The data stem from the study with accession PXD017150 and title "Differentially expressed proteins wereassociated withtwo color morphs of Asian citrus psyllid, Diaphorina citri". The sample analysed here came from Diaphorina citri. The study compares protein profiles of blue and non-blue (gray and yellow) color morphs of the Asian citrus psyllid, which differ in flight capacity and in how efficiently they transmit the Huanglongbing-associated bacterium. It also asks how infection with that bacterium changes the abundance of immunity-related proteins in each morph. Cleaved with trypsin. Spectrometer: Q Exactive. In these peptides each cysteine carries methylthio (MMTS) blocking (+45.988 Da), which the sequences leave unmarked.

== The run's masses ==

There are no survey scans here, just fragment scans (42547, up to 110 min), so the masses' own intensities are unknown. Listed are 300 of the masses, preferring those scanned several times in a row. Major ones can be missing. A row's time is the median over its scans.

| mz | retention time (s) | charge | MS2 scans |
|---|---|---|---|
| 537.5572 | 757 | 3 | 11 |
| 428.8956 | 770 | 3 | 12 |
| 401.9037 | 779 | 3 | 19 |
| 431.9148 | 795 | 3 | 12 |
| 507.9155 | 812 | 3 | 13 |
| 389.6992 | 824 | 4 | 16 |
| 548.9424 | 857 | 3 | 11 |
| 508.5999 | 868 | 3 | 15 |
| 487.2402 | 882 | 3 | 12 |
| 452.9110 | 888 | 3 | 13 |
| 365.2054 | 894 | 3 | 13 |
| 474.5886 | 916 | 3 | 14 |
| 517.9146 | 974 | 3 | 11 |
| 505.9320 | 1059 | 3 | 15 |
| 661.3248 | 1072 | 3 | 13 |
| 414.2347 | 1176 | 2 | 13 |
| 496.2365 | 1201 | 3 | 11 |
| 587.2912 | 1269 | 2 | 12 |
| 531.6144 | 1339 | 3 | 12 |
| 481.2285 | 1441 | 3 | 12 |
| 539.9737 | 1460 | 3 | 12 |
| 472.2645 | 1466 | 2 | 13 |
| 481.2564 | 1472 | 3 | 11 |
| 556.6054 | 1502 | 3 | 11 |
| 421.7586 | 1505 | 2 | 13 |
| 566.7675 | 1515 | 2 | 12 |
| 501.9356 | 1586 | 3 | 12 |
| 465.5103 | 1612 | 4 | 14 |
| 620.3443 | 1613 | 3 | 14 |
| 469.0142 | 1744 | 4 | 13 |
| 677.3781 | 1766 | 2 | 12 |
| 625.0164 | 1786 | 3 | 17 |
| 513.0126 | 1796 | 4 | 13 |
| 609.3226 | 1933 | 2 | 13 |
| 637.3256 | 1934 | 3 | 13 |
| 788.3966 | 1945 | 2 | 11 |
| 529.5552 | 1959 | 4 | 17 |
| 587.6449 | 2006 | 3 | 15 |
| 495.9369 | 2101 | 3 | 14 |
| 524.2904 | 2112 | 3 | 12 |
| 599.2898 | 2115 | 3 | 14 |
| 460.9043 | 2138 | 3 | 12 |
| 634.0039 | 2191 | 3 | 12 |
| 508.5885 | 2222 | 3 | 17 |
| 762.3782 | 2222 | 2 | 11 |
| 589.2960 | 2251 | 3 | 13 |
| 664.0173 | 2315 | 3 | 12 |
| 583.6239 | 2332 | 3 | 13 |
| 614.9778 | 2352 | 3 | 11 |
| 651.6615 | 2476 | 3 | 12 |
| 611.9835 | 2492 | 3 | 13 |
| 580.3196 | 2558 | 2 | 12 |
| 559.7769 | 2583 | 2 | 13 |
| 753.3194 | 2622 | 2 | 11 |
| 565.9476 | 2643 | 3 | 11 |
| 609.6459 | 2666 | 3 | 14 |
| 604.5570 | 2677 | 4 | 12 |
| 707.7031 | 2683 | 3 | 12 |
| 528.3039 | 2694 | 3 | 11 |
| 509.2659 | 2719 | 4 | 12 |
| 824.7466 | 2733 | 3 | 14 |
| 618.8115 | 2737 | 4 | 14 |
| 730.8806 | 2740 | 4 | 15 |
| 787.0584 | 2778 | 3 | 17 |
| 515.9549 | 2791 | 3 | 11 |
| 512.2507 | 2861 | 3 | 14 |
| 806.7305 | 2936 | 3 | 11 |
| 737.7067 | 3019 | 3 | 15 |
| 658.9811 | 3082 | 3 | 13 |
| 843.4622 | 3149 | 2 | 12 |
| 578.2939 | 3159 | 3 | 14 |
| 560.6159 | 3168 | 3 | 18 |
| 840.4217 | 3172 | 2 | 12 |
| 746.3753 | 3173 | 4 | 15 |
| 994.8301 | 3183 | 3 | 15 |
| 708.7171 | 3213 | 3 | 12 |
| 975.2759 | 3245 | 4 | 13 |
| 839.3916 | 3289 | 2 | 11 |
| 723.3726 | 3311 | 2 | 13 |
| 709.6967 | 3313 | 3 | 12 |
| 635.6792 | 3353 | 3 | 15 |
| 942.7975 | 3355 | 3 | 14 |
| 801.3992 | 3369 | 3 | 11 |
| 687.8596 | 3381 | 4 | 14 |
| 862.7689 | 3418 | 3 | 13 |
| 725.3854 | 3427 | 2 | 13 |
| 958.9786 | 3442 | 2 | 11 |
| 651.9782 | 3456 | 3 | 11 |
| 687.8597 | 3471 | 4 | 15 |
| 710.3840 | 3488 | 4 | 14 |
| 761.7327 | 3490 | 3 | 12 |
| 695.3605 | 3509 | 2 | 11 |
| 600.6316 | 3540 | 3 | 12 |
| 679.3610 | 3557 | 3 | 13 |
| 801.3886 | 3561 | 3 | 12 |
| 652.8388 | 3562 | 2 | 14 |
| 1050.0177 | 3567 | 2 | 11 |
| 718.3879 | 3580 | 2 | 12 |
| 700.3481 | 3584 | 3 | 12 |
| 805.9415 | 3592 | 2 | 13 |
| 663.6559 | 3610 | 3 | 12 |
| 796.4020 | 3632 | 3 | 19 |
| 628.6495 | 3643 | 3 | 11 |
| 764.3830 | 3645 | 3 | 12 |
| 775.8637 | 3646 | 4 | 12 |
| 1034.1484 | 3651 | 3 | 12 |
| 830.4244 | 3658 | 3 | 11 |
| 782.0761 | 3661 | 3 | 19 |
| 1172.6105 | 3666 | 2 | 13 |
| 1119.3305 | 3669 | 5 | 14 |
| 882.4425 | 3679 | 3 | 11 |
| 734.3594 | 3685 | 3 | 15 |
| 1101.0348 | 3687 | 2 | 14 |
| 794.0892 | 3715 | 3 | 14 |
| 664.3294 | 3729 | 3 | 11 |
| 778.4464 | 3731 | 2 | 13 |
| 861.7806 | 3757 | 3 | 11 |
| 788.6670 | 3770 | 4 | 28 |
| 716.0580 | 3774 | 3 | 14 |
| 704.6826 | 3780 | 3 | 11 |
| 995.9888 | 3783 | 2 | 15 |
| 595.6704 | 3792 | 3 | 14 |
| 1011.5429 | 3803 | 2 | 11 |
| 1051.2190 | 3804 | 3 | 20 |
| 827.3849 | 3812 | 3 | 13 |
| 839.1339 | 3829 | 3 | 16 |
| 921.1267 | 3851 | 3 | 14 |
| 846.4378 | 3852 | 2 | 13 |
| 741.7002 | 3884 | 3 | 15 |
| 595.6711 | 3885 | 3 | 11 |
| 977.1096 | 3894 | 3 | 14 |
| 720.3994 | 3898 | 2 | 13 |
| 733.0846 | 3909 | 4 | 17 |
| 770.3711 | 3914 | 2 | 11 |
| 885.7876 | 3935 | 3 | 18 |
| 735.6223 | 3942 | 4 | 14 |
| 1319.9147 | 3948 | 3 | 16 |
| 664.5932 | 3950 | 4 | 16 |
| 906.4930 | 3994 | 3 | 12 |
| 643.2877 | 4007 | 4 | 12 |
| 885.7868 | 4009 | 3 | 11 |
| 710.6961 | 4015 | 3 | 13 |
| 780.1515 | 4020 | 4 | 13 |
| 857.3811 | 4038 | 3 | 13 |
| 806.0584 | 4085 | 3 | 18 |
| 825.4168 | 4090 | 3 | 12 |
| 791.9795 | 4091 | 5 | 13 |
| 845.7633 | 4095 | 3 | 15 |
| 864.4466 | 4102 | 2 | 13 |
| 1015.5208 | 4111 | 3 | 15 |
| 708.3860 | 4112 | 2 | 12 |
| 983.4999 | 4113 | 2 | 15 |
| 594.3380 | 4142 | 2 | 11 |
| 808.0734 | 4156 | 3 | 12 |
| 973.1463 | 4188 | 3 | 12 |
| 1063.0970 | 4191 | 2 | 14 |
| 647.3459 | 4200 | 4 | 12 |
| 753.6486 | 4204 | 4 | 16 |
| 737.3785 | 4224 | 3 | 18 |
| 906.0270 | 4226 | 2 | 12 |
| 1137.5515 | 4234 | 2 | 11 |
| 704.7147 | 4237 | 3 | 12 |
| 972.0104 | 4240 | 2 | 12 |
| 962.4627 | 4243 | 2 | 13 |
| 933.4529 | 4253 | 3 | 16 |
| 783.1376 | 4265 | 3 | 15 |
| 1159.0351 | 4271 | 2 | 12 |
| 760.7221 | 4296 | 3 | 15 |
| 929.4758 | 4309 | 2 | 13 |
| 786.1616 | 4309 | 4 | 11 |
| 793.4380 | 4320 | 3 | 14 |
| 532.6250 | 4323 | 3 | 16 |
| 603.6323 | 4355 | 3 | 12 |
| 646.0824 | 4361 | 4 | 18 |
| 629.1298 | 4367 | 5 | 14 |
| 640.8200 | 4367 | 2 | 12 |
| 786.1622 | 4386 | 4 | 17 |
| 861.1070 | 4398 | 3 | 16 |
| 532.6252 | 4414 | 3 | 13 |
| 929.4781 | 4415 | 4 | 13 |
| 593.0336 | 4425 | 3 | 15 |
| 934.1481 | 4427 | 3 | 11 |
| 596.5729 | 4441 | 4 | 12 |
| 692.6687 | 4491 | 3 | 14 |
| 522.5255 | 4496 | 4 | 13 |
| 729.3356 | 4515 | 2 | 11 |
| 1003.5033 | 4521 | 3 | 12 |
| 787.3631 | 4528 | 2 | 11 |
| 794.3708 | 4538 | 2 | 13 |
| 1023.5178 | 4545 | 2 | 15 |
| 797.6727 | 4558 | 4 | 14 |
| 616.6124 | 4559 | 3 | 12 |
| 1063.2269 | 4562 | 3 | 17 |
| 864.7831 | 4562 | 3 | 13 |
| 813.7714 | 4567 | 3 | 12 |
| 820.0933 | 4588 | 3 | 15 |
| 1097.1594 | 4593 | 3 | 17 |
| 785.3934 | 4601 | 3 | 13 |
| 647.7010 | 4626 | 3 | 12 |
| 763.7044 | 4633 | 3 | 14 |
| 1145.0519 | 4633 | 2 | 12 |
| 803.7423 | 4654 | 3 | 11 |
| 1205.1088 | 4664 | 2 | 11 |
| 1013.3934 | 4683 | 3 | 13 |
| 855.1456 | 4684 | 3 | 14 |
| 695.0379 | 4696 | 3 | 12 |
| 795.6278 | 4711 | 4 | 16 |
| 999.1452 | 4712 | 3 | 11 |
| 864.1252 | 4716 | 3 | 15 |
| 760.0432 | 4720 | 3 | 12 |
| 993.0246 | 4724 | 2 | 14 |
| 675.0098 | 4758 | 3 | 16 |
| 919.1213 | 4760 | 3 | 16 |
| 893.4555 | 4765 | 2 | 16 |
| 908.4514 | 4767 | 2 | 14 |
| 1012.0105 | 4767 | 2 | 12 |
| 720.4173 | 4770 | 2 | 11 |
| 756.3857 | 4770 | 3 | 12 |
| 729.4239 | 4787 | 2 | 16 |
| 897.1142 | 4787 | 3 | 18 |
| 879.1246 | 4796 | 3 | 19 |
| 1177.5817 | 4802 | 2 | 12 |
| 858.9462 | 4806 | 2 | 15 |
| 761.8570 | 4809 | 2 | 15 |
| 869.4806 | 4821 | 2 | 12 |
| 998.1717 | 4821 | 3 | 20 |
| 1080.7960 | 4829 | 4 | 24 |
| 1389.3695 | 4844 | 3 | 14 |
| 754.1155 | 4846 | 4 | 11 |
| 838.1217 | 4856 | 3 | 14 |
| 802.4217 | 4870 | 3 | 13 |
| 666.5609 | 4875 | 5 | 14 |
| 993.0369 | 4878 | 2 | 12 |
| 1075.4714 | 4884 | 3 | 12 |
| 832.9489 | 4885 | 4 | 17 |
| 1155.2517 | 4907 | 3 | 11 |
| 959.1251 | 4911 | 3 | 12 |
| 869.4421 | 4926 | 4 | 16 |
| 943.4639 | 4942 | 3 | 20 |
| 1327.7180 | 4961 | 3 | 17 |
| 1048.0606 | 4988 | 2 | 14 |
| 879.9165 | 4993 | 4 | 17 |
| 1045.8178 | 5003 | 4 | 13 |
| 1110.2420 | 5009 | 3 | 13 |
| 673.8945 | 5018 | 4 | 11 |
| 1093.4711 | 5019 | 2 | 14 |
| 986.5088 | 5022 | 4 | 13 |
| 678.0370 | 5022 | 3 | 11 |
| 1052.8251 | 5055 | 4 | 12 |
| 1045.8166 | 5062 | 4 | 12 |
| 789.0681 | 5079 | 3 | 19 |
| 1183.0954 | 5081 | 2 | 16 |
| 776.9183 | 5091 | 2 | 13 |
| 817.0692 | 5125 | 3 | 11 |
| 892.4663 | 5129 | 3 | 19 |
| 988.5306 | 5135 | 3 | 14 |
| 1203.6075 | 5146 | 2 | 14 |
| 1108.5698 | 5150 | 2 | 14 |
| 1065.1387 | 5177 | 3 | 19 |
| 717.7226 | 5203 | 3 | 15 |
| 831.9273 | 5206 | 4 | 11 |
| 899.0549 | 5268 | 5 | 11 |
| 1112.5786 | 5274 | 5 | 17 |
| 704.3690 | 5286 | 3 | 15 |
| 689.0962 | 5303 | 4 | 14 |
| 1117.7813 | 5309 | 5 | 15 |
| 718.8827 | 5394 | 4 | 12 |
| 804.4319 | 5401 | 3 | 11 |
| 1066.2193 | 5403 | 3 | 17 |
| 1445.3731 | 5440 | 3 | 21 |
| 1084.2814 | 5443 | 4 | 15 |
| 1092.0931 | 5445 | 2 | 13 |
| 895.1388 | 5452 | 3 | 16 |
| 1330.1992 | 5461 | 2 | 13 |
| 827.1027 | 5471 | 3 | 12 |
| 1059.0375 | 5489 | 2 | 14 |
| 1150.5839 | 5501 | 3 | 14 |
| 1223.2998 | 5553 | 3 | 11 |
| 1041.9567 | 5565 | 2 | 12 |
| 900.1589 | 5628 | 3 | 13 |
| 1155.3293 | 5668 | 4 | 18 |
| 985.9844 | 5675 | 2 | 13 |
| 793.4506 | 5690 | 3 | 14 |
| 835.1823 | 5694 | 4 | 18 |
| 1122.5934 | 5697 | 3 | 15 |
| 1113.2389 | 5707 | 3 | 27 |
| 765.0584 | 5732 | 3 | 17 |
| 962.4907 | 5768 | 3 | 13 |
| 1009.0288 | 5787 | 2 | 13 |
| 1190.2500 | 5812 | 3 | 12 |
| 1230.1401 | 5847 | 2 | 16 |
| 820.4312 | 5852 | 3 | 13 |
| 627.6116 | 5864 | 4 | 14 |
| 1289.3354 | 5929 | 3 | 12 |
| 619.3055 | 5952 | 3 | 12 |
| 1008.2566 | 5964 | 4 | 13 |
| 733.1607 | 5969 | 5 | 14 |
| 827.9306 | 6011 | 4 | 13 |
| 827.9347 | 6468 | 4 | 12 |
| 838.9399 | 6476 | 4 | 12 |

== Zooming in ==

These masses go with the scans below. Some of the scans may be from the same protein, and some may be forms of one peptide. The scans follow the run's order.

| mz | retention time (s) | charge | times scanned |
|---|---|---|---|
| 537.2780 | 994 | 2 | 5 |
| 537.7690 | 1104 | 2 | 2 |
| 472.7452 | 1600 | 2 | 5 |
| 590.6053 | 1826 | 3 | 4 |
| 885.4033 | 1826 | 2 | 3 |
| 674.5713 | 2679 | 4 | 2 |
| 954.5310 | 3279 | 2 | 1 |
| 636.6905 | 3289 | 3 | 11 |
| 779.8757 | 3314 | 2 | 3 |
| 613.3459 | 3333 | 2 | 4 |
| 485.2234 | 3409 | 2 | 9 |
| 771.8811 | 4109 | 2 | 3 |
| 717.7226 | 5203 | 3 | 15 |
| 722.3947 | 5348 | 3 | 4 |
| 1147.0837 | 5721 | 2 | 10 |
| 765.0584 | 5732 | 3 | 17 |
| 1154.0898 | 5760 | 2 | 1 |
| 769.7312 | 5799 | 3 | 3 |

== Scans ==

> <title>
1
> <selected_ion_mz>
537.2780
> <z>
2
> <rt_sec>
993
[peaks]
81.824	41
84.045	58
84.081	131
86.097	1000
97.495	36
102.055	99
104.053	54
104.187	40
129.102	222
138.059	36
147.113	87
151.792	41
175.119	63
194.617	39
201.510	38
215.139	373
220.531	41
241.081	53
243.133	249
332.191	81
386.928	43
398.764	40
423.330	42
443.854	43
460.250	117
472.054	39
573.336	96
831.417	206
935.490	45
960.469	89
Interpreted peaks: 84.045 [Imm-E-H2O] | 84.081 [Imm-K-NH3] | 86.097 [Imm-L/I] | 102.055 [Imm-E] | 129.102 [y1-H2O] | 147.113 [y1] | 215.139 [a2] | 243.133 [b2] | 332.191 [y3] | 460.250 [y5] | 573.336 [y6] | 831.417 [y8] | 960.469 [y9]
Candidate sequences:
- IEEELGANAK (confidence 99%)
Source protein: Enolase (LOC103518187, A0A3Q0JGQ6)

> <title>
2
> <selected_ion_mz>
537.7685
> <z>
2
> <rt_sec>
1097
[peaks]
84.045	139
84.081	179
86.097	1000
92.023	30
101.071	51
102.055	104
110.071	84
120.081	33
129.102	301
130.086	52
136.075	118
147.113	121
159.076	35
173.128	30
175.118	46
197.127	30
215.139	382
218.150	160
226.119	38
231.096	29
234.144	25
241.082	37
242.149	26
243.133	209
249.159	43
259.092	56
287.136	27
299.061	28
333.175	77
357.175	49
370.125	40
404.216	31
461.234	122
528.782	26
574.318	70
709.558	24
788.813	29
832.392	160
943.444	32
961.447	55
Compared with scan 1, the neutral mass is about 0.98 Da heavier. The peaks in common include that scan's b2 and y1. Moved by the same mass: that scan's y3 to 333.175, y5 to 461.234, y6 to 574.318, y8 to 832.392, y9 to 961.447.
Interpreted peaks: 84.045 [Imm-E-H2O] | 84.081 [Imm-K-NH3] | 86.097 [Imm-L/I] | 102.055 [Imm-E] | 129.102 [y1-H2O] | 130.086 [y1-NH3] | 147.113 [y1] | 215.139 [a2] | 218.150 [y2] | 231.096 [internal EE-CO] | 241.082 [internal EE-H2O] | 242.149 [internal LGA] | 243.133 [b2] | 259.092 [internal EE] | 333.175 [y3] | 357.175 [internal LGAN[Deamidated]] | 404.216 [y4] | 461.234 [y5] | 574.318 [y6] | 832.392 [y8] | 943.444 [y9-H2O] | 961.447 [y9]
Candidate sequences:
- IEEELGAN[Deamidated]AK (confidence 99%)
Source protein: Enolase (LOC103518187, A0A3Q0JGQ6)

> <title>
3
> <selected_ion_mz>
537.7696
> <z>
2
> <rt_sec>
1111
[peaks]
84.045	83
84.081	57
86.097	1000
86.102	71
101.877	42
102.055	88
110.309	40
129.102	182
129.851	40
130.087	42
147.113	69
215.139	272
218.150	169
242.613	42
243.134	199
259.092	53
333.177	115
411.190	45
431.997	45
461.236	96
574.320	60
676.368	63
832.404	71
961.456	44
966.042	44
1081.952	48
The same precursor as scan 2 and at about the same time. The peaks in common include that scan's b2, y1, y2, y3, y5, y6, y8 and y9.
Interpreted peaks: 84.045 [Imm-E-H2O] | 84.081 [Imm-K-NH3] | 86.097 [Imm-L/I] | 102.055 [Imm-E] | 129.102 [y1-H2O] | 130.087 [y1-NH3] | 147.113 [y1] | 215.139 [a2] | 218.150 [y2] | 243.134 [b2] | 259.092 [internal EE] | 333.177 [y3] | 461.236 [y5] | 574.320 [y6] | 832.404 [y8] | 961.456 [y9]
Candidate sequences:
- IEEELGAN[Deamidated]AK (confidence 99%)
Source protein: Enolase (LOC103518187, A0A3Q0JGQ6)

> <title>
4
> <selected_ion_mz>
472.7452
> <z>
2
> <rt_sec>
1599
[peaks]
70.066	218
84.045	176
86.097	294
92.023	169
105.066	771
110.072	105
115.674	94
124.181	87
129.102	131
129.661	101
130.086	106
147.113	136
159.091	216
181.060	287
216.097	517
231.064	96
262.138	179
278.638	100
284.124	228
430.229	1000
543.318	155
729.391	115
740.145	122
Interpreted peaks: 70.066 [Imm-P] | 84.045 [Imm-Q-NH3] | 86.097 [Imm-L/I] | 129.102 [y1-H2O] | 130.086 [y1-NH3] | 147.113 [y1] | 159.091 [Imm-W] | 216.097 [b2] | 262.138 [y2] | 284.124 [internal PAD] | 430.229 [y4] | 543.318 [y5] | 729.391 [y6]
Candidate sequences:
- SQWLPADK (confidence 99%)
Source protein: Enolase (LOC103518187, A0A3Q0JGQ6)

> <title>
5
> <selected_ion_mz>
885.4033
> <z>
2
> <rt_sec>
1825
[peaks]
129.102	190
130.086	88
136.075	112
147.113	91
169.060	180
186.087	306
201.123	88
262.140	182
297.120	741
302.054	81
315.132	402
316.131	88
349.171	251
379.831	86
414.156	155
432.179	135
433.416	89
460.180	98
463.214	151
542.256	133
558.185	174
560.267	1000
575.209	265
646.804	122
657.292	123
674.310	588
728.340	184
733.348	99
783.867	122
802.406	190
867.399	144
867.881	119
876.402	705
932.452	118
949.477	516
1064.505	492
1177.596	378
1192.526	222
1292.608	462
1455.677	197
Interpreted peaks: 129.102 [y1-H2O] | 130.086 [y1-NH3] | 136.075 [Imm-Y] | 147.113 [y1] | 169.060 [b2-H2O] | 186.087 [internal GQ] | 262.140 [y2] | 297.120 [b3-H2O] | 315.132 [b3] | 349.171 [y3] | 460.180 [b4-H2O] | 463.214 [y4] | 542.256 [y5-H2O] | 560.267 [y5] | 575.209 [b5-H2O] | 646.804 [y11++] | 657.292 [y6-NH3] | 674.310 [y6] | 728.340 [y12++] | 783.867 [y13-NH3++] | 802.406 [y7] | 876.402 [p-H2O++] | 932.452 [y8-NH3] | 949.477 [y8] | 1064.505 [y9] | 1177.596 [y10] | 1192.526 [b10-H2O] | 1292.608 [y11] | 1455.677 [y12]
Candidate sequences:
- EGQYDLDFKNPNSDK (confidence 99%)
Source protein: Enolase (LOC103518187, A0A3Q0JGQ6)

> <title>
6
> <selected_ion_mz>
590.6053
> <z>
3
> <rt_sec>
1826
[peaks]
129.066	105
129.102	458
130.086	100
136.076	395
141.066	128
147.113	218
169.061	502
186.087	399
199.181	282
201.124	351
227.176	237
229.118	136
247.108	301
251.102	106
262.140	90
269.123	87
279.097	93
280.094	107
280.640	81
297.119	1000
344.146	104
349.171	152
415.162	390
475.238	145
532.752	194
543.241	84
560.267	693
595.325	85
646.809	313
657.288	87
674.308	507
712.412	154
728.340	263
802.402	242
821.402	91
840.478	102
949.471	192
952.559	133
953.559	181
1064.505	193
The same neutral mass as scan 5, at another charge and at about the same time. Recurring here: that scan's y3, y5, y6, y7, y8, y9, y11++ and y12++.
Interpreted peaks: 129.102 [y1-H2O] | 130.086 [y1-NH3] | 136.076 [Imm-Y] | 147.113 [y1] | 169.061 [b2-H2O] | 186.087 [internal GQ] | 201.124 [internal DL-CO] | 229.118 [internal DL] | 251.102 [internal YD-CO] | 262.140 [y2] | 279.097 [internal YD] | 280.640 [y5++] | 297.119 [b3-H2O] | 344.146 [internal DLD] | 349.171 [y3] | 475.238 [y8++] | 532.752 [y9++] | 543.241 [y5-NH3] | 560.267 [y5] | 646.809 [y11++] | 657.288 [y6-NH3] | 674.308 [y6] | 728.340 [y12++] | 802.402 [y7] | 949.471 [y8] | 1064.505 [y9]
Candidate sequences:
- EGQYDLDFKNPNSDK (confidence 99%)
Source protein: Enolase (LOC103518187, A0A3Q0JGQ6)

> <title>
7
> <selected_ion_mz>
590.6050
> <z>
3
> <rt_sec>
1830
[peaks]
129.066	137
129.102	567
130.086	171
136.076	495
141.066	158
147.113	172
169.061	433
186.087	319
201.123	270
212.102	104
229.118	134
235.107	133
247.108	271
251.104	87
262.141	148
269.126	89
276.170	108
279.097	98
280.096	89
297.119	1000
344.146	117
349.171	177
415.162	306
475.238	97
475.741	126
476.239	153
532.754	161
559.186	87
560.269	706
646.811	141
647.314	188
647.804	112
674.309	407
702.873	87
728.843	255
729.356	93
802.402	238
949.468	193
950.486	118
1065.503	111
The same precursor as scan 6 and at about the same time. Recurring here: scan 6's y3, y5, y6, y7, y8, y8++, y9++ and y11++.
Interpreted peaks: 129.102 [y1-H2O] | 130.086 [y1-NH3] | 136.076 [Imm-Y] | 147.113 [y1] | 169.061 [b2-H2O] | 186.087 [internal GQ] | 201.123 [internal DL-CO] | 212.102 [internal NP] | 229.118 [internal DL] | 251.104 [internal YD-CO] | 262.141 [y2] | 276.170 [internal FK] | 279.097 [internal YD] | 297.119 [b3-H2O] | 344.146 [internal DLD] | 349.171 [y3] | 475.238 [y8++] | 532.754 [y9++] | 560.269 [y5] | 646.811 [y11++] | 647.314 [y11++ isotope] | 674.309 [y6] | 802.402 [y7] | 949.468 [y8]
Candidate sequences:
- EGQYDLDFKNPNSDK (confidence 99%)
Source protein: Enolase (LOC103518187, A0A3Q0JGQ6)

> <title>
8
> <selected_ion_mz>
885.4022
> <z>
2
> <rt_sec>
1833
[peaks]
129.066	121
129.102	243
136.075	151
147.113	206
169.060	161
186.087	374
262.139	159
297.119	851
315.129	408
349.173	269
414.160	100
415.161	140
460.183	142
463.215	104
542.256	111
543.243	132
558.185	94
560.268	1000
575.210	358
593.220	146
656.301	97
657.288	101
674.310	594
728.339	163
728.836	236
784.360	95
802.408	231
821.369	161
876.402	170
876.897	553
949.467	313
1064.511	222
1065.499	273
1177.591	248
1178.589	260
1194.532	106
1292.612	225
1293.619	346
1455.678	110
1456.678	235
The same precursor as scan 5 and at about the same time. Recurring here: that scan's y6, y7, y8, y9, y10, y11, y12 and y12++.
Interpreted peaks: 129.102 [y1-H2O] | 136.075 [Imm-Y] | 147.113 [y1] | 169.060 [b2-H2O] | 186.087 [internal GQ] | 262.139 [y2] | 297.119 [b3-H2O] | 315.129 [b3] | 349.173 [y3] | 414.160 [internal PNSD] | 460.183 [b4-H2O] | 463.215 [y4] | 542.256 [y5-H2O] | 543.243 [y5-NH3] | 560.268 [y5] | 575.210 [b5-H2O] | 593.220 [b5] | 656.301 [y6-H2O] | 657.288 [y6-NH3] | 674.310 [y6] | 728.339 [y12++] | 728.836 [y12++ isotope] | 802.408 [y7] | 876.402 [p-H2O++] | 876.897 [p-NH3++] | 949.467 [y8] | 1064.511 [y9] | 1177.591 [y10] | 1178.589 [y10 isotope] | 1292.612 [y11] | 1293.619 [y11 isotope] | 1455.678 [y12]
Candidate sequences:
- EGQYDLDFKNPNSDK (confidence 99%)
Source protein: Enolase (LOC103518187, A0A3Q0JGQ6)

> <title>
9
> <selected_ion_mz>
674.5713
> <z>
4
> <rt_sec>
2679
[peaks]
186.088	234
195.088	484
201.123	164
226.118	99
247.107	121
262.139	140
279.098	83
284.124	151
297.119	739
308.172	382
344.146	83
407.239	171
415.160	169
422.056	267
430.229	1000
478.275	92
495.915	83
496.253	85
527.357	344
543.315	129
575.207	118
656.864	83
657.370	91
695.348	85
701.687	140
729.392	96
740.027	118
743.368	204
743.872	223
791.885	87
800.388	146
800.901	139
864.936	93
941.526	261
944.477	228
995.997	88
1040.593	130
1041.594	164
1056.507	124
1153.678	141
Against scan 4, the neutral mass is about 1750.78 Da heavier. Recurring here: that scan's y2, y4, y5 and y6.
Interpreted peaks: 186.088 [internal GQ] | 262.139 [y2] | 279.098 [internal YD] | 284.124 [internal PAD] | 297.119 [b3-H2O] | 344.146 [internal DLD] | 430.229 [y4] | 495.915 [y13+++] | 496.253 [y13+++ isotope] | 543.315 [y5] | 575.207 [b5-H2O] | 701.687 [y18+++] | 729.392 [y6] | 740.027 [y19+++] | 743.368 [y13++] | 743.872 [y13++ isotope] | 800.388 [y14++] | 944.477 [y8]
Candidate sequences:
- EGQYDLDFKNPNSDKSQWLPADK (confidence 90%)
Source protein: Enolase (LOC103518187, A0A3Q0JGQ6)

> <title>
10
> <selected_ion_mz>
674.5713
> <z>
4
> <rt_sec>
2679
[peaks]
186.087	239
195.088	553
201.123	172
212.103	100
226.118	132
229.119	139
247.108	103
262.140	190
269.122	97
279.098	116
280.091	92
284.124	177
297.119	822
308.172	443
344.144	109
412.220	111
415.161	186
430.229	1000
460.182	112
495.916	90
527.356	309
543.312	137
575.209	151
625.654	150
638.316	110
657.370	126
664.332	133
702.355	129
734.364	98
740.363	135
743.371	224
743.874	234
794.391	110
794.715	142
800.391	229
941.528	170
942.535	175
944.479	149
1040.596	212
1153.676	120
Same precursor as scan 9 and at about the same time. The peaks in common include scan 9's y2, y4, y5, y8, y13++, y13+++ and y14++.
Interpreted peaks: 186.087 [internal GQ] | 201.123 [internal DL-CO] | 212.103 [internal NP] | 229.119 [internal DL] | 262.140 [y2] | 279.098 [internal YD] | 284.124 [internal PAD] | 297.119 [b3-H2O] | 344.144 [internal DLD] | 412.220 [y4-H2O] | 430.229 [y4] | 460.182 [b4-H2O] | 495.916 [y13+++] | 543.312 [y5] | 575.209 [b5-H2O] | 625.654 [y16+++] | 734.364 [y13-H2O++] | 743.371 [y13++] | 743.874 [y13++ isotope] | 794.391 [y20+++] | 800.391 [y14++] | 944.479 [y8]
Candidate sequences:
- EGQYDLDFKNPNSDKSQWLPADK (confidence 90%)
Source protein: Enolase (LOC103518187, A0A3Q0JGQ6)

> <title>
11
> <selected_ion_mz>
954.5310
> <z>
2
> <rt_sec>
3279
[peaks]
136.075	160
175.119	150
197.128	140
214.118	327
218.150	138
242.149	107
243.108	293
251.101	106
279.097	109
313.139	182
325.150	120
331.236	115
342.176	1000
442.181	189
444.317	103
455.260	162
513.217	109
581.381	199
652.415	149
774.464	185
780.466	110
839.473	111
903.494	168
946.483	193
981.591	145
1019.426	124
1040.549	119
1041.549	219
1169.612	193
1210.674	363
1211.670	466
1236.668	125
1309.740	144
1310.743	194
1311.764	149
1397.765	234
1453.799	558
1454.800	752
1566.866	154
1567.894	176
Interpreted peaks: 214.118 [b2] | 218.150 [y2] | 242.149 [internal QI] | 243.108 [internal NQ] | 325.150 [b3-NH3] | 331.236 [y3] | 342.176 [b3] | 444.317 [y4] | 455.260 [b4] | 581.381 [y5] | 652.415 [y6] | 780.466 [y7] | 839.473 [y16-NH3++] | 1210.674 [y11] | 1211.670 [y11 isotope] | 1309.740 [y12] | 1310.743 [y12 isotope] | 1453.799 [y14] | 1454.800 [y14 isotope] | 1566.866 [y15]
Candidate sequences:
- VNQIGSVTESIQAHLLAK (confidence 99%)
Source protein: Enolase (LOC103518187, A0A3Q0JGQ6)

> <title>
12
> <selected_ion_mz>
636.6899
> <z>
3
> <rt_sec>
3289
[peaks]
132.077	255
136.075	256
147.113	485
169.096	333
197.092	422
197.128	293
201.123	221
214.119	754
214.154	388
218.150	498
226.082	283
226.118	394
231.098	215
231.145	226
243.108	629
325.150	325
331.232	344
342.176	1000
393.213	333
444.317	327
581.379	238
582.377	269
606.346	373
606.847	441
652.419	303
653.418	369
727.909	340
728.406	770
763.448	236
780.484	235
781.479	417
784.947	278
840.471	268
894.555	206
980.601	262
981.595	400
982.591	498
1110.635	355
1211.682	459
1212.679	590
The same neutral mass as scan 11, at another charge and at about the same time. The peaks in common include scan 11's b2, b3, y2, y3, y4, y5, y6 and y7.
Interpreted peaks: 147.113 [y1] | 197.092 [b2-NH3] | 201.123 [y2-NH3] | 214.119 [b2] | 218.150 [y2] | 325.150 [b3-NH3] | 331.232 [y3] | 342.176 [b3] | 444.317 [y4] | 581.379 [y5] | 652.419 [y6] | 763.448 [y7-NH3] | 780.484 [y7] | 980.601 [y9]
Candidate sequences:
- VNQIGSVTESIQAHLLAK (confidence 99%)
Source protein: Enolase (LOC103518187, A0A3Q0JGQ6)

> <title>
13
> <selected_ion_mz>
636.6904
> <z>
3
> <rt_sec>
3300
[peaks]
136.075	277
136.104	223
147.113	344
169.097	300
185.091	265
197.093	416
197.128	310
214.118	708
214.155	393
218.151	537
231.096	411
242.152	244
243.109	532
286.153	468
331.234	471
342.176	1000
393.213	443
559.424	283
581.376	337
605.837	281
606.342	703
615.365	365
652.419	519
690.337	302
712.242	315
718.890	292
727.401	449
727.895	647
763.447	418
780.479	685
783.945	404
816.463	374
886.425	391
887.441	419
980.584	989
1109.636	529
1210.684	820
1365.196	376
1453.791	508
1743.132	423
The same precursor as scan 12 and at about the same time. Recurring here: scan 12's b3, y1, y2, y3, y5, y6, y7 and y9.
Interpreted peaks: 147.113 [y1] | 197.093 [b2-NH3] | 214.118 [b2] | 214.155 [internal QI-CO] | 218.151 [y2] | 231.096 [internal TE] | 242.152 [internal QI] | 243.109 [internal NQ] | 331.234 [y3] | 342.176 [b3] | 581.376 [y5] | 605.837 [y11++] | 652.419 [y6] | 718.890 [y14-NH3++] | 727.401 [y14++] | 763.447 [y7-NH3] | 780.479 [y7] | 783.945 [y15++] | 980.584 [y9] | 1109.636 [y10] | 1210.684 [y11] | 1453.791 [y14]
Candidate sequences:
- VNQIGSVTESIQAHLLAK (confidence 99%)
Source protein: Enolase (LOC103518187, A0A3Q0JGQ6)

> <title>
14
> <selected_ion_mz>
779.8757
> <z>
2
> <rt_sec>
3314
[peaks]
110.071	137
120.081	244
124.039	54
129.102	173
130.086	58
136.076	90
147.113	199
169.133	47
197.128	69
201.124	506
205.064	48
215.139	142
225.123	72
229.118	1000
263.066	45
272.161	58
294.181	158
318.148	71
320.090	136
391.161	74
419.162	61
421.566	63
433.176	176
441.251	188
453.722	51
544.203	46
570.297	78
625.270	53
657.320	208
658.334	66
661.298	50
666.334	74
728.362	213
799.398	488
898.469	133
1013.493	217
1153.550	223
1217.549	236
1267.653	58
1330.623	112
Interpreted peaks: 120.081 [Imm-F] | 129.102 [y1-H2O] | 130.086 [y1-NH3] | 147.113 [y1] | 201.124 [a2] | 205.064 [internal GM[Oxidation]] | 229.118 [b2] | 294.181 [y2] | 318.148 [internal IGM[Oxidation]] | 320.090 [internal GM[Oxidation]D] | 419.162 [internal GM[Oxidation]DV] | 433.176 [internal IGM[Oxidation]D] | 441.251 [y3] | 570.297 [y4] | 657.320 [y5] | 728.362 [y6] | 799.398 [y7] | 898.469 [y8] | 1013.493 [y9] | 1153.550 [y11-CH4SO] | 1217.549 [y11] | 1330.623 [y12]
Candidate sequences:
- VEIGM[Oxidation]DVAASEFFK (confidence 99%)
Source protein: Enolase (LOC103518187, A0A3Q0JGQ6)

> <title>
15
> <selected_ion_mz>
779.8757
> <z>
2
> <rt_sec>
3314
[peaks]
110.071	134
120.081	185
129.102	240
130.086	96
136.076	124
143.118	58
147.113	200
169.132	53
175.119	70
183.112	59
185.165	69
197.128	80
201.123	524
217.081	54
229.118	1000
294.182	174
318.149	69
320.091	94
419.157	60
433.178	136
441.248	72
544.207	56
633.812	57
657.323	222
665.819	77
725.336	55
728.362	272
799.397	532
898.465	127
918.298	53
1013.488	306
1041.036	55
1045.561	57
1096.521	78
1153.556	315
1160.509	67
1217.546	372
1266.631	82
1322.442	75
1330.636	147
The same precursor as scan 14 and at about the same time. Recurring here: that scan's y3, y5, y6, y7, y8, y9, y11 and y12.
Interpreted peaks: 120.081 [Imm-F] | 129.102 [y1-H2O] | 130.086 [y1-NH3] | 147.113 [y1] | 201.123 [a2] | 217.081 [internal SE] | 229.118 [b2] | 294.182 [y2] | 318.149 [internal IGM[Oxidation]] | 320.091 [internal GM[Oxidation]D] | 419.157 [internal GM[Oxidation]DV] | 441.248 [y3] | 657.323 [y5] | 665.819 [y12++] | 728.362 [y6] | 799.397 [y7] | 898.465 [y8] | 1013.488 [y9] | 1153.556 [y11-CH4SO] | 1217.546 [y11] | 1266.631 [y12-CH4SO] | 1330.636 [y12]
Candidate sequences:
- VEIGM[Oxidation]DVAASEFFK (confidence 99%)
Source protein: Enolase (LOC103518187, A0A3Q0JGQ6)

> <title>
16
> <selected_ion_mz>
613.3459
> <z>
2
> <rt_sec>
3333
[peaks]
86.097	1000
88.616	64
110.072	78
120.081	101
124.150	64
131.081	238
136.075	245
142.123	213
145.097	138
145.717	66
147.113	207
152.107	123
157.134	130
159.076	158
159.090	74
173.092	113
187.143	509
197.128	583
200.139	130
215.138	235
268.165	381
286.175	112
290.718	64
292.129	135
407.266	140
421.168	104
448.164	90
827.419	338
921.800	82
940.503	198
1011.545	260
Interpreted peaks: 86.097 [Imm-L/I] | 120.081 [Imm-F] | 136.075 [Imm-Y] | 145.097 [internal TA-CO] | 147.113 [y1] | 173.092 [internal TA] | 187.143 [a2] | 197.128 [b2-H2O] | 215.138 [b2] | 268.165 [b3-H2O] | 286.175 [b3] | 292.129 [internal YQ] | 407.266 [y3] | 421.168 [internal YQE] | 827.419 [y6] | 940.503 [y7] | 1011.545 [y8]
Candidate sequences:
- LTALYQEFIK (confidence 99%)
Source protein: Enolase (LOC103518187, A0A3Q0JGQ6)

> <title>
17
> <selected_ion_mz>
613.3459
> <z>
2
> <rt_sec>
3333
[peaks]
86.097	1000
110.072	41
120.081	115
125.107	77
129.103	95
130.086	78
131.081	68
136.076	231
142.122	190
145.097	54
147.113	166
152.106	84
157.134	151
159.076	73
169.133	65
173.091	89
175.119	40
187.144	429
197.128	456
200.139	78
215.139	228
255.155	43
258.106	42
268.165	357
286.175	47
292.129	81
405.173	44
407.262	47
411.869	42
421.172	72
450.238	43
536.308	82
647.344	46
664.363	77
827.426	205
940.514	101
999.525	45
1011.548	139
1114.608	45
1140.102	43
The same precursor as scan 16 and at about the same time. The peaks in common include that scan's b2, b3, y1, y3, y6, y7 and y8.
Interpreted peaks: 86.097 [Imm-L/I] | 120.081 [Imm-F] | 129.103 [y1-H2O] | 130.086 [y1-NH3] | 136.076 [Imm-Y] | 145.097 [internal TA-CO] | 147.113 [y1] | 173.091 [internal TA] | 187.144 [a2] | 197.128 [b2-H2O] | 215.139 [b2] | 258.106 [internal QE] | 268.165 [b3-H2O] | 286.175 [b3] | 292.129 [internal YQ] | 405.173 [internal QEF] | 407.262 [y3] | 421.172 [internal YQE] | 536.308 [y4] | 647.344 [y5-NH3] | 664.363 [y5] | 827.426 [y6] | 940.514 [y7] | 1011.548 [y8]
Candidate sequences:
- LTALYQEFIK (confidence 99%)
Source protein: Enolase (LOC103518187, A0A3Q0JGQ6)

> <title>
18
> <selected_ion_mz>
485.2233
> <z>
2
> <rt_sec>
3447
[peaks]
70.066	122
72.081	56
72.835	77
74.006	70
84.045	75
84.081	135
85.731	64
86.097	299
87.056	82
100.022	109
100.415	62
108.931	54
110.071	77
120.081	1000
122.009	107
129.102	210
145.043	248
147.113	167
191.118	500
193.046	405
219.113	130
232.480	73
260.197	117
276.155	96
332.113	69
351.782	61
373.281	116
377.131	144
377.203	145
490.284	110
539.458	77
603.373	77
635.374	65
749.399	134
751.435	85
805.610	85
Interpreted peaks: 84.081 [Imm-K-NH3] | 86.097 [Imm-L/I] | 87.056 [Imm-N] | 129.102 [y1-H2O] | 147.113 [y1] | 193.046 [a2] | 260.197 [y2] | 373.281 [y3] | 377.131 [internal NCL] | 749.399 [y6]
Candidate sequences:
- ACNCLLLK (confidence 99%)
Source protein: Enolase (LOC103518187, A0A3Q0JGQ6)

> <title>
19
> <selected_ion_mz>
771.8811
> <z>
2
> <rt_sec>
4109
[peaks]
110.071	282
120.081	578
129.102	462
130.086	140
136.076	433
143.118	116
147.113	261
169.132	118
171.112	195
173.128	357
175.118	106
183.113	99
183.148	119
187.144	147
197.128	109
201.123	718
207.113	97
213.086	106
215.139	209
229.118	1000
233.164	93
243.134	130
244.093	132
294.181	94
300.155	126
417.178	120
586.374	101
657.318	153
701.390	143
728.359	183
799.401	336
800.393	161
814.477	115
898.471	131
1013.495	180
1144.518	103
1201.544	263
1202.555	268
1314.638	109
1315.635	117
Relative to scan 14, this peptide measures about 15.99 Da lighter. Shared peaks include scan 14's b2, y1, y2, y5, y6, y7, y8 and y9. Shifted by that mass: scan 14's y11 to 1201.544, y12 to 1314.638.
Interpreted peaks: 120.081 [Imm-F] | 129.102 [y1-H2O] | 130.086 [y1-NH3] | 143.118 [internal IG-CO] | 147.113 [y1] | 171.112 [internal IG] | 201.123 [a2] | 215.139 [internal EI-CO] | 229.118 [b2] | 243.134 [internal EI] | 294.181 [y2] | 300.155 [internal EIG] | 417.178 [internal IGMD] | 657.318 [y5] | 728.359 [y6] | 799.401 [y7] | 898.471 [y8] | 1013.495 [y9] | 1144.518 [y10] | 1201.544 [y11] | 1202.555 [y11 isotope] | 1314.638 [y12] | 1315.635 [y12 isotope]
Candidate sequences:
- VEIGMDVAASEFFK (confidence 99%)
Source protein: Enolase (LOC103518187, A0A3Q0JGQ6)

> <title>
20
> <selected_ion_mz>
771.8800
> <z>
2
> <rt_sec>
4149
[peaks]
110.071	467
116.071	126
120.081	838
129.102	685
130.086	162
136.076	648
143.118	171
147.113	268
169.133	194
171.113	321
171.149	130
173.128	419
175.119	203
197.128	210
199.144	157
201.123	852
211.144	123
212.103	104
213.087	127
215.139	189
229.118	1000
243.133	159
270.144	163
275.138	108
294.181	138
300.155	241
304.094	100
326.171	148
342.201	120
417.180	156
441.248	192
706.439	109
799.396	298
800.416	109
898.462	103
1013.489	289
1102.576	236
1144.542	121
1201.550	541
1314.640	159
Same precursor as scan 19. The peaks in common include that scan's y1, y2, y7, y8, y9, y10, y11 and y12.
Interpreted peaks: 120.081 [Imm-F] | 129.102 [y1-H2O] | 130.086 [y1-NH3] | 143.118 [internal IG-CO] | 147.113 [y1] | 171.113 [internal IG] | 201.123 [a2] | 215.139 [internal EI-CO] | 229.118 [b2] | 243.133 [internal EI] | 294.181 [y2] | 300.155 [internal EIG] | 304.094 [internal GMD] | 342.201 [b3] | 417.180 [internal IGMD] | 441.248 [y3] | 799.396 [y7] | 898.462 [y8] | 1013.489 [y9] | 1144.542 [y10] | 1201.550 [y11] | 1314.640 [y12]
Candidate sequences:
- VEIGMDVAASEFFK (confidence 99%)
Source protein: Enolase (LOC103518187, A0A3Q0JGQ6)

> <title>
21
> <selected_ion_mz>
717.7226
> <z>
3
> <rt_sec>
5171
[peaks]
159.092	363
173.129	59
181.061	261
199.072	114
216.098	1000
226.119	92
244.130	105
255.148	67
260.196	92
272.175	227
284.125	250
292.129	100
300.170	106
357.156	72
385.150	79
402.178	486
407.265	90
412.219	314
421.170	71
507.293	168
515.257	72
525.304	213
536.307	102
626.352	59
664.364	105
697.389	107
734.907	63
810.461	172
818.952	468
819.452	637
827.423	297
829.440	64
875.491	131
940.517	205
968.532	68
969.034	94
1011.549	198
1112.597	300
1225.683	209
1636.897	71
Compared with scan 16, the neutral mass is about 925.47 Da heavier. The peaks in common include scan 16's y3, y6, y7 and y8.
Interpreted peaks: 159.092 [Imm-W] | 199.072 [b2-NH3] | 216.098 [b2] | 244.130 [internal DK] | 260.196 [y2] | 272.175 [internal WL-CO] | 284.125 [internal PAD] | 292.129 [internal YQ] | 300.170 [internal WL] | 385.150 [b3-NH3] | 402.178 [b3] | 407.265 [y3] | 412.219 [internal PADK] | 421.170 [internal YQE] | 515.257 [b4] | 525.304 [internal PADKL] | 536.307 [y4] | 626.352 [internal PADKLT] | 664.364 [y5] | 734.907 [y12++] | 818.952 [y14++] | 819.452 [y14++ isotope] | 827.423 [y6] | 875.491 [y15++] | 940.517 [y7] | 968.532 [y16++] | 969.034 [y16++ isotope] | 1011.549 [y8] | 1112.597 [y9] | 1225.683 [y10] | 1636.897 [y14]
Candidate sequences:
- SQWLPADKLTALYQEFIK (confidence 99%)
Source protein: Enolase (LOC103518187, A0A3Q0JGQ6)

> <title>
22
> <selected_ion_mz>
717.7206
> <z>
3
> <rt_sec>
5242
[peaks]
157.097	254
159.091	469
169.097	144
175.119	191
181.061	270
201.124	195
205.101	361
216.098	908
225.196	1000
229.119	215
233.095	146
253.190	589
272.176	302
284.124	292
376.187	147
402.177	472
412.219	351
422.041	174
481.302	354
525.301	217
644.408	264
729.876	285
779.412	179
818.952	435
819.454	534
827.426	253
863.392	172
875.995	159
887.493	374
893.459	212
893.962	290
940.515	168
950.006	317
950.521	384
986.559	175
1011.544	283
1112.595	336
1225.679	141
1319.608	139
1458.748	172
Same precursor as scan 21. Shared peaks include that scan's b2, b3, y6, y7, y8, y9, y10 and y14++.
Interpreted peaks: 159.091 [Imm-W] | 216.098 [b2] | 284.124 [internal PAD] | 402.177 [b3] | 412.219 [internal PADK] | 525.301 [internal PADKL] | 818.952 [y14++] | 819.454 [y14++ isotope] | 827.426 [y6] | 940.515 [y7] | 1011.544 [y8] | 1112.595 [y9] | 1225.679 [y10]
Candidate sequences:
- SQWLPADKLTALYQEFIK (confidence 90%)
Source protein: Enolase (LOC103518187, A0A3Q0JGQ6)

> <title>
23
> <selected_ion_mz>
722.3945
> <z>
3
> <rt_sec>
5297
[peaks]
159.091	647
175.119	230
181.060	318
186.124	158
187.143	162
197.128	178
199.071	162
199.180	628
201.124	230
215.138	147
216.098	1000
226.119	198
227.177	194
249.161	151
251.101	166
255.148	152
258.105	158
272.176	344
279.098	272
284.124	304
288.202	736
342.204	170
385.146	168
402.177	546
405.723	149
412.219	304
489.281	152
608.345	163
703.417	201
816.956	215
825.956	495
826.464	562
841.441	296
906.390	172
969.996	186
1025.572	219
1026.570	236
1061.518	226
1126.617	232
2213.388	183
Interpreted peaks: 159.091 [Imm-W] | 199.071 [b2-NH3] | 216.098 [b2] | 284.124 [internal PAD] | 385.146 [b3-NH3] | 402.177 [b3] | 412.219 [y6-H2O++] | 816.956 [y14-H2O++] | 825.956 [y14++] | 826.464 [y14++ isotope] | 841.441 [y6] | 1025.572 [y8] | 1026.570 [y8 isotope] | 1126.617 [y9]
Candidate sequences:
- SQWLPADKLTALYQE[Methyl]FIK (confidence 35%)
- something else (confidence 65%)
Source protein: Enolase (LOC103518187, A0A3Q0JGQ6), if the peptide is right

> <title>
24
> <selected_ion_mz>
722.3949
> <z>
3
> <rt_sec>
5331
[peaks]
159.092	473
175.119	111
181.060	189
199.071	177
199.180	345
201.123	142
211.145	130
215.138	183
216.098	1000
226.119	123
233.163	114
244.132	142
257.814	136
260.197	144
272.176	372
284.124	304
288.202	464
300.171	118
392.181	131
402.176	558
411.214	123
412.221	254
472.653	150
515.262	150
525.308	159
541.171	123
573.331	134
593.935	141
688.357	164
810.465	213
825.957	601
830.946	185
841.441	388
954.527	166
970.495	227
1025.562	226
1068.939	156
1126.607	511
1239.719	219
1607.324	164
Compared with scan 21, this peptide measures about 14.02 Da heavier. Shared peaks include that scan's b2, b3, b4 and y2. Shifted by that mass, divided by the ion's charge: that scan's y6 to 841.441, y7 to 954.527, y8 to 1025.562, y9 to 1126.607, y14++ to 825.957.
Interpreted peaks: 159.092 [Imm-W] | 199.071 [b2-NH3] | 211.145 [internal LP] | 215.138 [internal LT] | 216.098 [b2] | 260.197 [y2] | 272.176 [internal WL-CO] | 284.124 [internal PAD] | 300.171 [internal WL] | 402.176 [b3] | 412.221 [y6-H2O++] | 515.262 [b4] | 825.957 [y14++] | 841.441 [y6] | 954.527 [y7] | 1025.562 [y8] | 1126.607 [y9]
Candidate sequences:
- SQWLPADKLTALYQE[Methyl]FIK (confidence 85%)
- something else (confidence 15%)
Source protein: Enolase (LOC103518187, A0A3Q0JGQ6)

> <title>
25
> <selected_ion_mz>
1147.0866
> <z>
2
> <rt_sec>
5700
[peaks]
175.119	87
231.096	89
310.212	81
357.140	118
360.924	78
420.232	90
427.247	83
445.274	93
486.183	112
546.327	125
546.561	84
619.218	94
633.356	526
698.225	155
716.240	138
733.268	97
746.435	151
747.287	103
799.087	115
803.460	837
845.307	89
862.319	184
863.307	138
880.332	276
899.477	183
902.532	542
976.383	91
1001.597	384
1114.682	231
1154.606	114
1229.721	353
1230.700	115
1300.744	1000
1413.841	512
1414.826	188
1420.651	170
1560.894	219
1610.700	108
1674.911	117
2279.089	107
Interpreted peaks: 231.096 [internal ET] | 357.140 [b4-H2O] | 445.274 [y4] | 486.183 [b5-H2O] | 546.327 [y5] | 619.218 [b6] | 633.356 [y6] | 716.240 [b7-NH3] | 733.268 [b7] | 746.435 [y7] | 803.460 [y8] | 862.319 [b8-H2O] | 863.307 [b8-NH3] | 880.332 [b8] | 902.532 [y9] | 976.383 [b9-NH3] | 1001.597 [y10] | 1114.682 [y11] | 1229.721 [y12] | 1300.744 [y13] | 1413.841 [y14] | 1560.894 [y15]
Candidate sequences:
- SGETEDNFIADLVVGLSTGQIK (confidence 99%)
Source protein: Enolase (LOC103518187, A0A3Q0JGQ6)

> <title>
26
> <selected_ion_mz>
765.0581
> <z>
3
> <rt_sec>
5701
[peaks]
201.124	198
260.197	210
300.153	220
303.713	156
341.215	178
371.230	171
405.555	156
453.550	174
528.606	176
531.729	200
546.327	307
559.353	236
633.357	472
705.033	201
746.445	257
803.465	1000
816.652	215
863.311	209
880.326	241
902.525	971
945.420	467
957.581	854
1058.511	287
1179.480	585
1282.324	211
Same neutral mass as scan 25, at another charge and at about the same time. The peaks in common include scan 25's b8, y5, y6, y7, y8 and y9.
Interpreted peaks: 201.124 [internal LS] | 260.197 [y2] | 300.153 [internal IAD] | 371.230 [y3-NH3] | 546.327 [y5] | 633.357 [y6] | 746.445 [y7] | 803.465 [y8] | 863.311 [b8-NH3] | 880.326 [b8] | 902.525 [y9] | 1179.480 [b11]
Candidate sequences:
- SGETEDNFIADLVVGLSTGQIK (confidence 90%)
Source protein: Enolase (LOC103518187, A0A3Q0JGQ6)

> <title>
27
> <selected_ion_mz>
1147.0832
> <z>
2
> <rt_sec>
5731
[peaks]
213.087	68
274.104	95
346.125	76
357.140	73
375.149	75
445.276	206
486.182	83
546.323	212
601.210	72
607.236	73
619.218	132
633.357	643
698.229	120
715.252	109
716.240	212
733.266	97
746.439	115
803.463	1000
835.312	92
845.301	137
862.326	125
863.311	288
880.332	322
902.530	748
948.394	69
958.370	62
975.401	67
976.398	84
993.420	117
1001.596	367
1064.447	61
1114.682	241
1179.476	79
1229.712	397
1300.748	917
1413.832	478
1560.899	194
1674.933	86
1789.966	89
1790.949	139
The same neutral mass as scan 26, in a different charge state and at about the same time. Shared peaks include that scan's b8, b11, y5, y6, y7, y8 and y9.
Interpreted peaks: 274.104 [b3] | 346.125 [internal TED] | 357.140 [b4-H2O] | 375.149 [b4] | 445.276 [y4] | 486.182 [b5-H2O] | 546.323 [y5] | 601.210 [b6-H2O] | 619.218 [b6] | 633.357 [y6] | 715.252 [b7-H2O] | 716.240 [b7-NH3] | 733.266 [b7] | 746.439 [y7] | 803.463 [y8] | 862.326 [b8-H2O] | 863.311 [b8-NH3] | 880.332 [b8] | 902.530 [y9] | 975.401 [b9-H2O] | 976.398 [b9-NH3] | 993.420 [b9] | 1001.596 [y10] | 1064.447 [b10] | 1114.682 [y11] | 1179.476 [b11] | 1229.712 [y12] | 1300.748 [y13] | 1413.832 [y14] | 1560.899 [y15] | 1674.933 [y16] | 1789.966 [y17]
Candidate sequences:
- SGETEDNFIADLVVGLSTGQIK (confidence 99%)
Source protein: Enolase (LOC103518187, A0A3Q0JGQ6)

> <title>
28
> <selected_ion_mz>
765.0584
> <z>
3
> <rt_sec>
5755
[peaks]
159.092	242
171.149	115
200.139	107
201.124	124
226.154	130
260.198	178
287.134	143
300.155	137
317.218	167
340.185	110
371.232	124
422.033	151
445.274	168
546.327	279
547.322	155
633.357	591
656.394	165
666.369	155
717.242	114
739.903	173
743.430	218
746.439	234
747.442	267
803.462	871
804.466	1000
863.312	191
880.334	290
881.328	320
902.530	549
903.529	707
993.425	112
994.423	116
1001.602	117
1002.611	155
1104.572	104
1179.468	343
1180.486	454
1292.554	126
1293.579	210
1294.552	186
Same precursor as scan 26. The peaks in common include that scan's b8, b11, y2, y5, y6, y7, y8 and y9.
Interpreted peaks: 201.124 [internal LS] | 260.198 [y2] | 287.134 [internal TGQ] | 300.155 [internal IAD] | 371.232 [y3-NH3] | 445.274 [y4] | 546.327 [y5] | 633.357 [y6] | 746.439 [y7] | 803.462 [y8] | 863.312 [b8-NH3] | 880.334 [b8] | 902.530 [y9] | 993.425 [b9] | 994.423 [b9 isotope] | 1001.602 [y10] | 1179.468 [b11] | 1292.554 [b12]
Candidate sequences:
- SGETEDNFIADLVVGLSTGQIK (confidence 99%)
Source protein: Enolase (LOC103518187, A0A3Q0JGQ6)

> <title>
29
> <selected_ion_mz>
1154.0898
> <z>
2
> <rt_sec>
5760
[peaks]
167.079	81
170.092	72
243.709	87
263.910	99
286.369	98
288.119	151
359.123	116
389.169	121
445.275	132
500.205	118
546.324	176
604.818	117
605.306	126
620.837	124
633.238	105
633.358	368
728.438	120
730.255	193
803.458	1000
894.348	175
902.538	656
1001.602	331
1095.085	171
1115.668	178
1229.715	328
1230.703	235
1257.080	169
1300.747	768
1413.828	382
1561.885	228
Relative to scan 25, the neutral mass is about 14.01 Da heavier. The peaks in common include scan 25's y5, y6, y8, y9, y10, y12, y13 and y14. Shifted by that mass: that scan's b6 to 633.238, b8 to 894.348.
Interpreted peaks: 288.119 [b3] | 389.169 [b4] | 445.275 [y4] | 500.205 [b5-H2O] | 546.324 [y5] | 633.238 [b6] | 633.358 [y6] | 728.438 [y7-H2O] | 730.255 [b7-NH3] | 803.458 [y8] | 894.348 [b8] | 902.538 [y9] | 1001.602 [y10] | 1229.715 [y12] | 1300.747 [y13] | 1413.828 [y14]
Candidate sequences:
- SGE[Methyl]TEDNFIADLVVGLSTGQIK (confidence 85%)
- something else (confidence 15%)
Source protein: Enolase (LOC103518187, A0A3Q0JGQ6)

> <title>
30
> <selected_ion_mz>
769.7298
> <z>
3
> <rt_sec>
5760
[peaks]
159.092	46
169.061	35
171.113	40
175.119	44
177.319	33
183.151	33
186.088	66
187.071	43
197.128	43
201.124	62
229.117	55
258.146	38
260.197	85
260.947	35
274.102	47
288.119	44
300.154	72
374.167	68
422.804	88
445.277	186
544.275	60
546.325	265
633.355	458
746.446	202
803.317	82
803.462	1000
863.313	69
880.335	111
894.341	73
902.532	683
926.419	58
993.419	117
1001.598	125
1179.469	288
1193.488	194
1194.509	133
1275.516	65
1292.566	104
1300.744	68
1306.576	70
Interpreted peaks: 171.113 [internal GL] | 186.088 [internal GQ] | 187.071 [internal AD] | 201.124 [internal LS] | 229.117 [internal DL] | 258.146 [internal GLS] | 260.197 [y2] | 288.119 [b3] | 300.154 [internal IAD] | 374.167 [internal STGQ] | 445.277 [y4] | 546.325 [y5] | 633.355 [y6] | 746.446 [y7] | 803.462 [y8] | 894.341 [b8] | 902.532 [y9] | 1001.598 [y10] | 1193.488 [b11] | 1300.744 [y13] | 1306.576 [b12]
Candidate sequences:
- SGE[Methyl]TEDNFIADLVVGLSTGQIK (confidence 30%)
- SGETE[Methyl]DNFIADLVVGLSTGQIK (confidence 25%)
- SGETEDNFIAD[Methyl]LVVGLSTGQIK (confidence 20%)
- SGETED[Methyl]NFIADLVVGLSTGQIK (confidence 10%)
- something else (confidence 15%)
Localization is not certain.
Source protein: Enolase (LOC103518187, A0A3Q0JGQ6)

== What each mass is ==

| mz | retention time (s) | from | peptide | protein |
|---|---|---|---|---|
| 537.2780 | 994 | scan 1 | IEEELGANAK | Enolase (A0A3Q0JGQ6) |
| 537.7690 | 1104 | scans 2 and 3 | IEEELGAN[Deamidated]AK | Enolase (A0A3Q0JGQ6) |
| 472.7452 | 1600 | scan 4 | SQWLPADK | Enolase (A0A3Q0JGQ6) |
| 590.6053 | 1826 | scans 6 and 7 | EGQYDLDFKNPNSDK | Enolase (A0A3Q0JGQ6) |
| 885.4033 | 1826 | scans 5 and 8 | EGQYDLDFKNPNSDK | Enolase (A0A3Q0JGQ6) |
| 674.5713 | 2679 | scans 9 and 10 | EGQYDLDFKNPNSDKSQWLPADK | Enolase (A0A3Q0JGQ6) |
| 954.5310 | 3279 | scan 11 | VNQIGSVTESIQAHLLAK | Enolase (A0A3Q0JGQ6) |
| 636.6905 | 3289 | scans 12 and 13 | VNQIGSVTESIQAHLLAK | Enolase (A0A3Q0JGQ6) |
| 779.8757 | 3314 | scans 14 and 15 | VEIGM[Oxidation]DVAASEFFK | Enolase (A0A3Q0JGQ6) |
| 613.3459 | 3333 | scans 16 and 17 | LTALYQEFIK | Enolase (A0A3Q0JGQ6) |
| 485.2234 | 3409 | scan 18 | ACNCLLLK | Enolase (A0A3Q0JGQ6) |
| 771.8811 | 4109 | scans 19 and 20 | VEIGMDVAASEFFK | Enolase (A0A3Q0JGQ6) |
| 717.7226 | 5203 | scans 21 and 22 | SQWLPADKLTALYQEFIK | Enolase (A0A3Q0JGQ6) |
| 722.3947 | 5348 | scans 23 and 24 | SQWLPADKLTALYQE[Methyl]FIK | Enolase (A0A3Q0JGQ6) |
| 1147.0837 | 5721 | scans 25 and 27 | SGETEDNFIADLVVGLSTGQIK | Enolase (A0A3Q0JGQ6) |
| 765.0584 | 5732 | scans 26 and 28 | SGETEDNFIADLVVGLSTGQIK | Enolase (A0A3Q0JGQ6) |
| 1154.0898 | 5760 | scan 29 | SGE[Methyl]TEDNFIADLVVGLSTGQIK | Enolase (A0A3Q0JGQ6) |
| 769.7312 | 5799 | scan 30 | SGE[Methyl]TEDNFIADLVVGLSTGQIK (site uncertain) | Enolase (A0A3Q0JGQ6) |

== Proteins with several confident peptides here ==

- Scans 1, 2, 3, 4, 5, 6, 7, 8, 9, 10, 11, 12, 13, 14, 15, 16, 17, 18, 19, 20, 21, 22, 24, 25, 26, 27, 28, 29 and 30: 10 peptides of Enolase (LOC103518187, A0A3Q0JGQ6). These scans cover residues 255-301, 357-382, 394-415 and 434-443 of its 453 residues. Scan 23 may belong here too.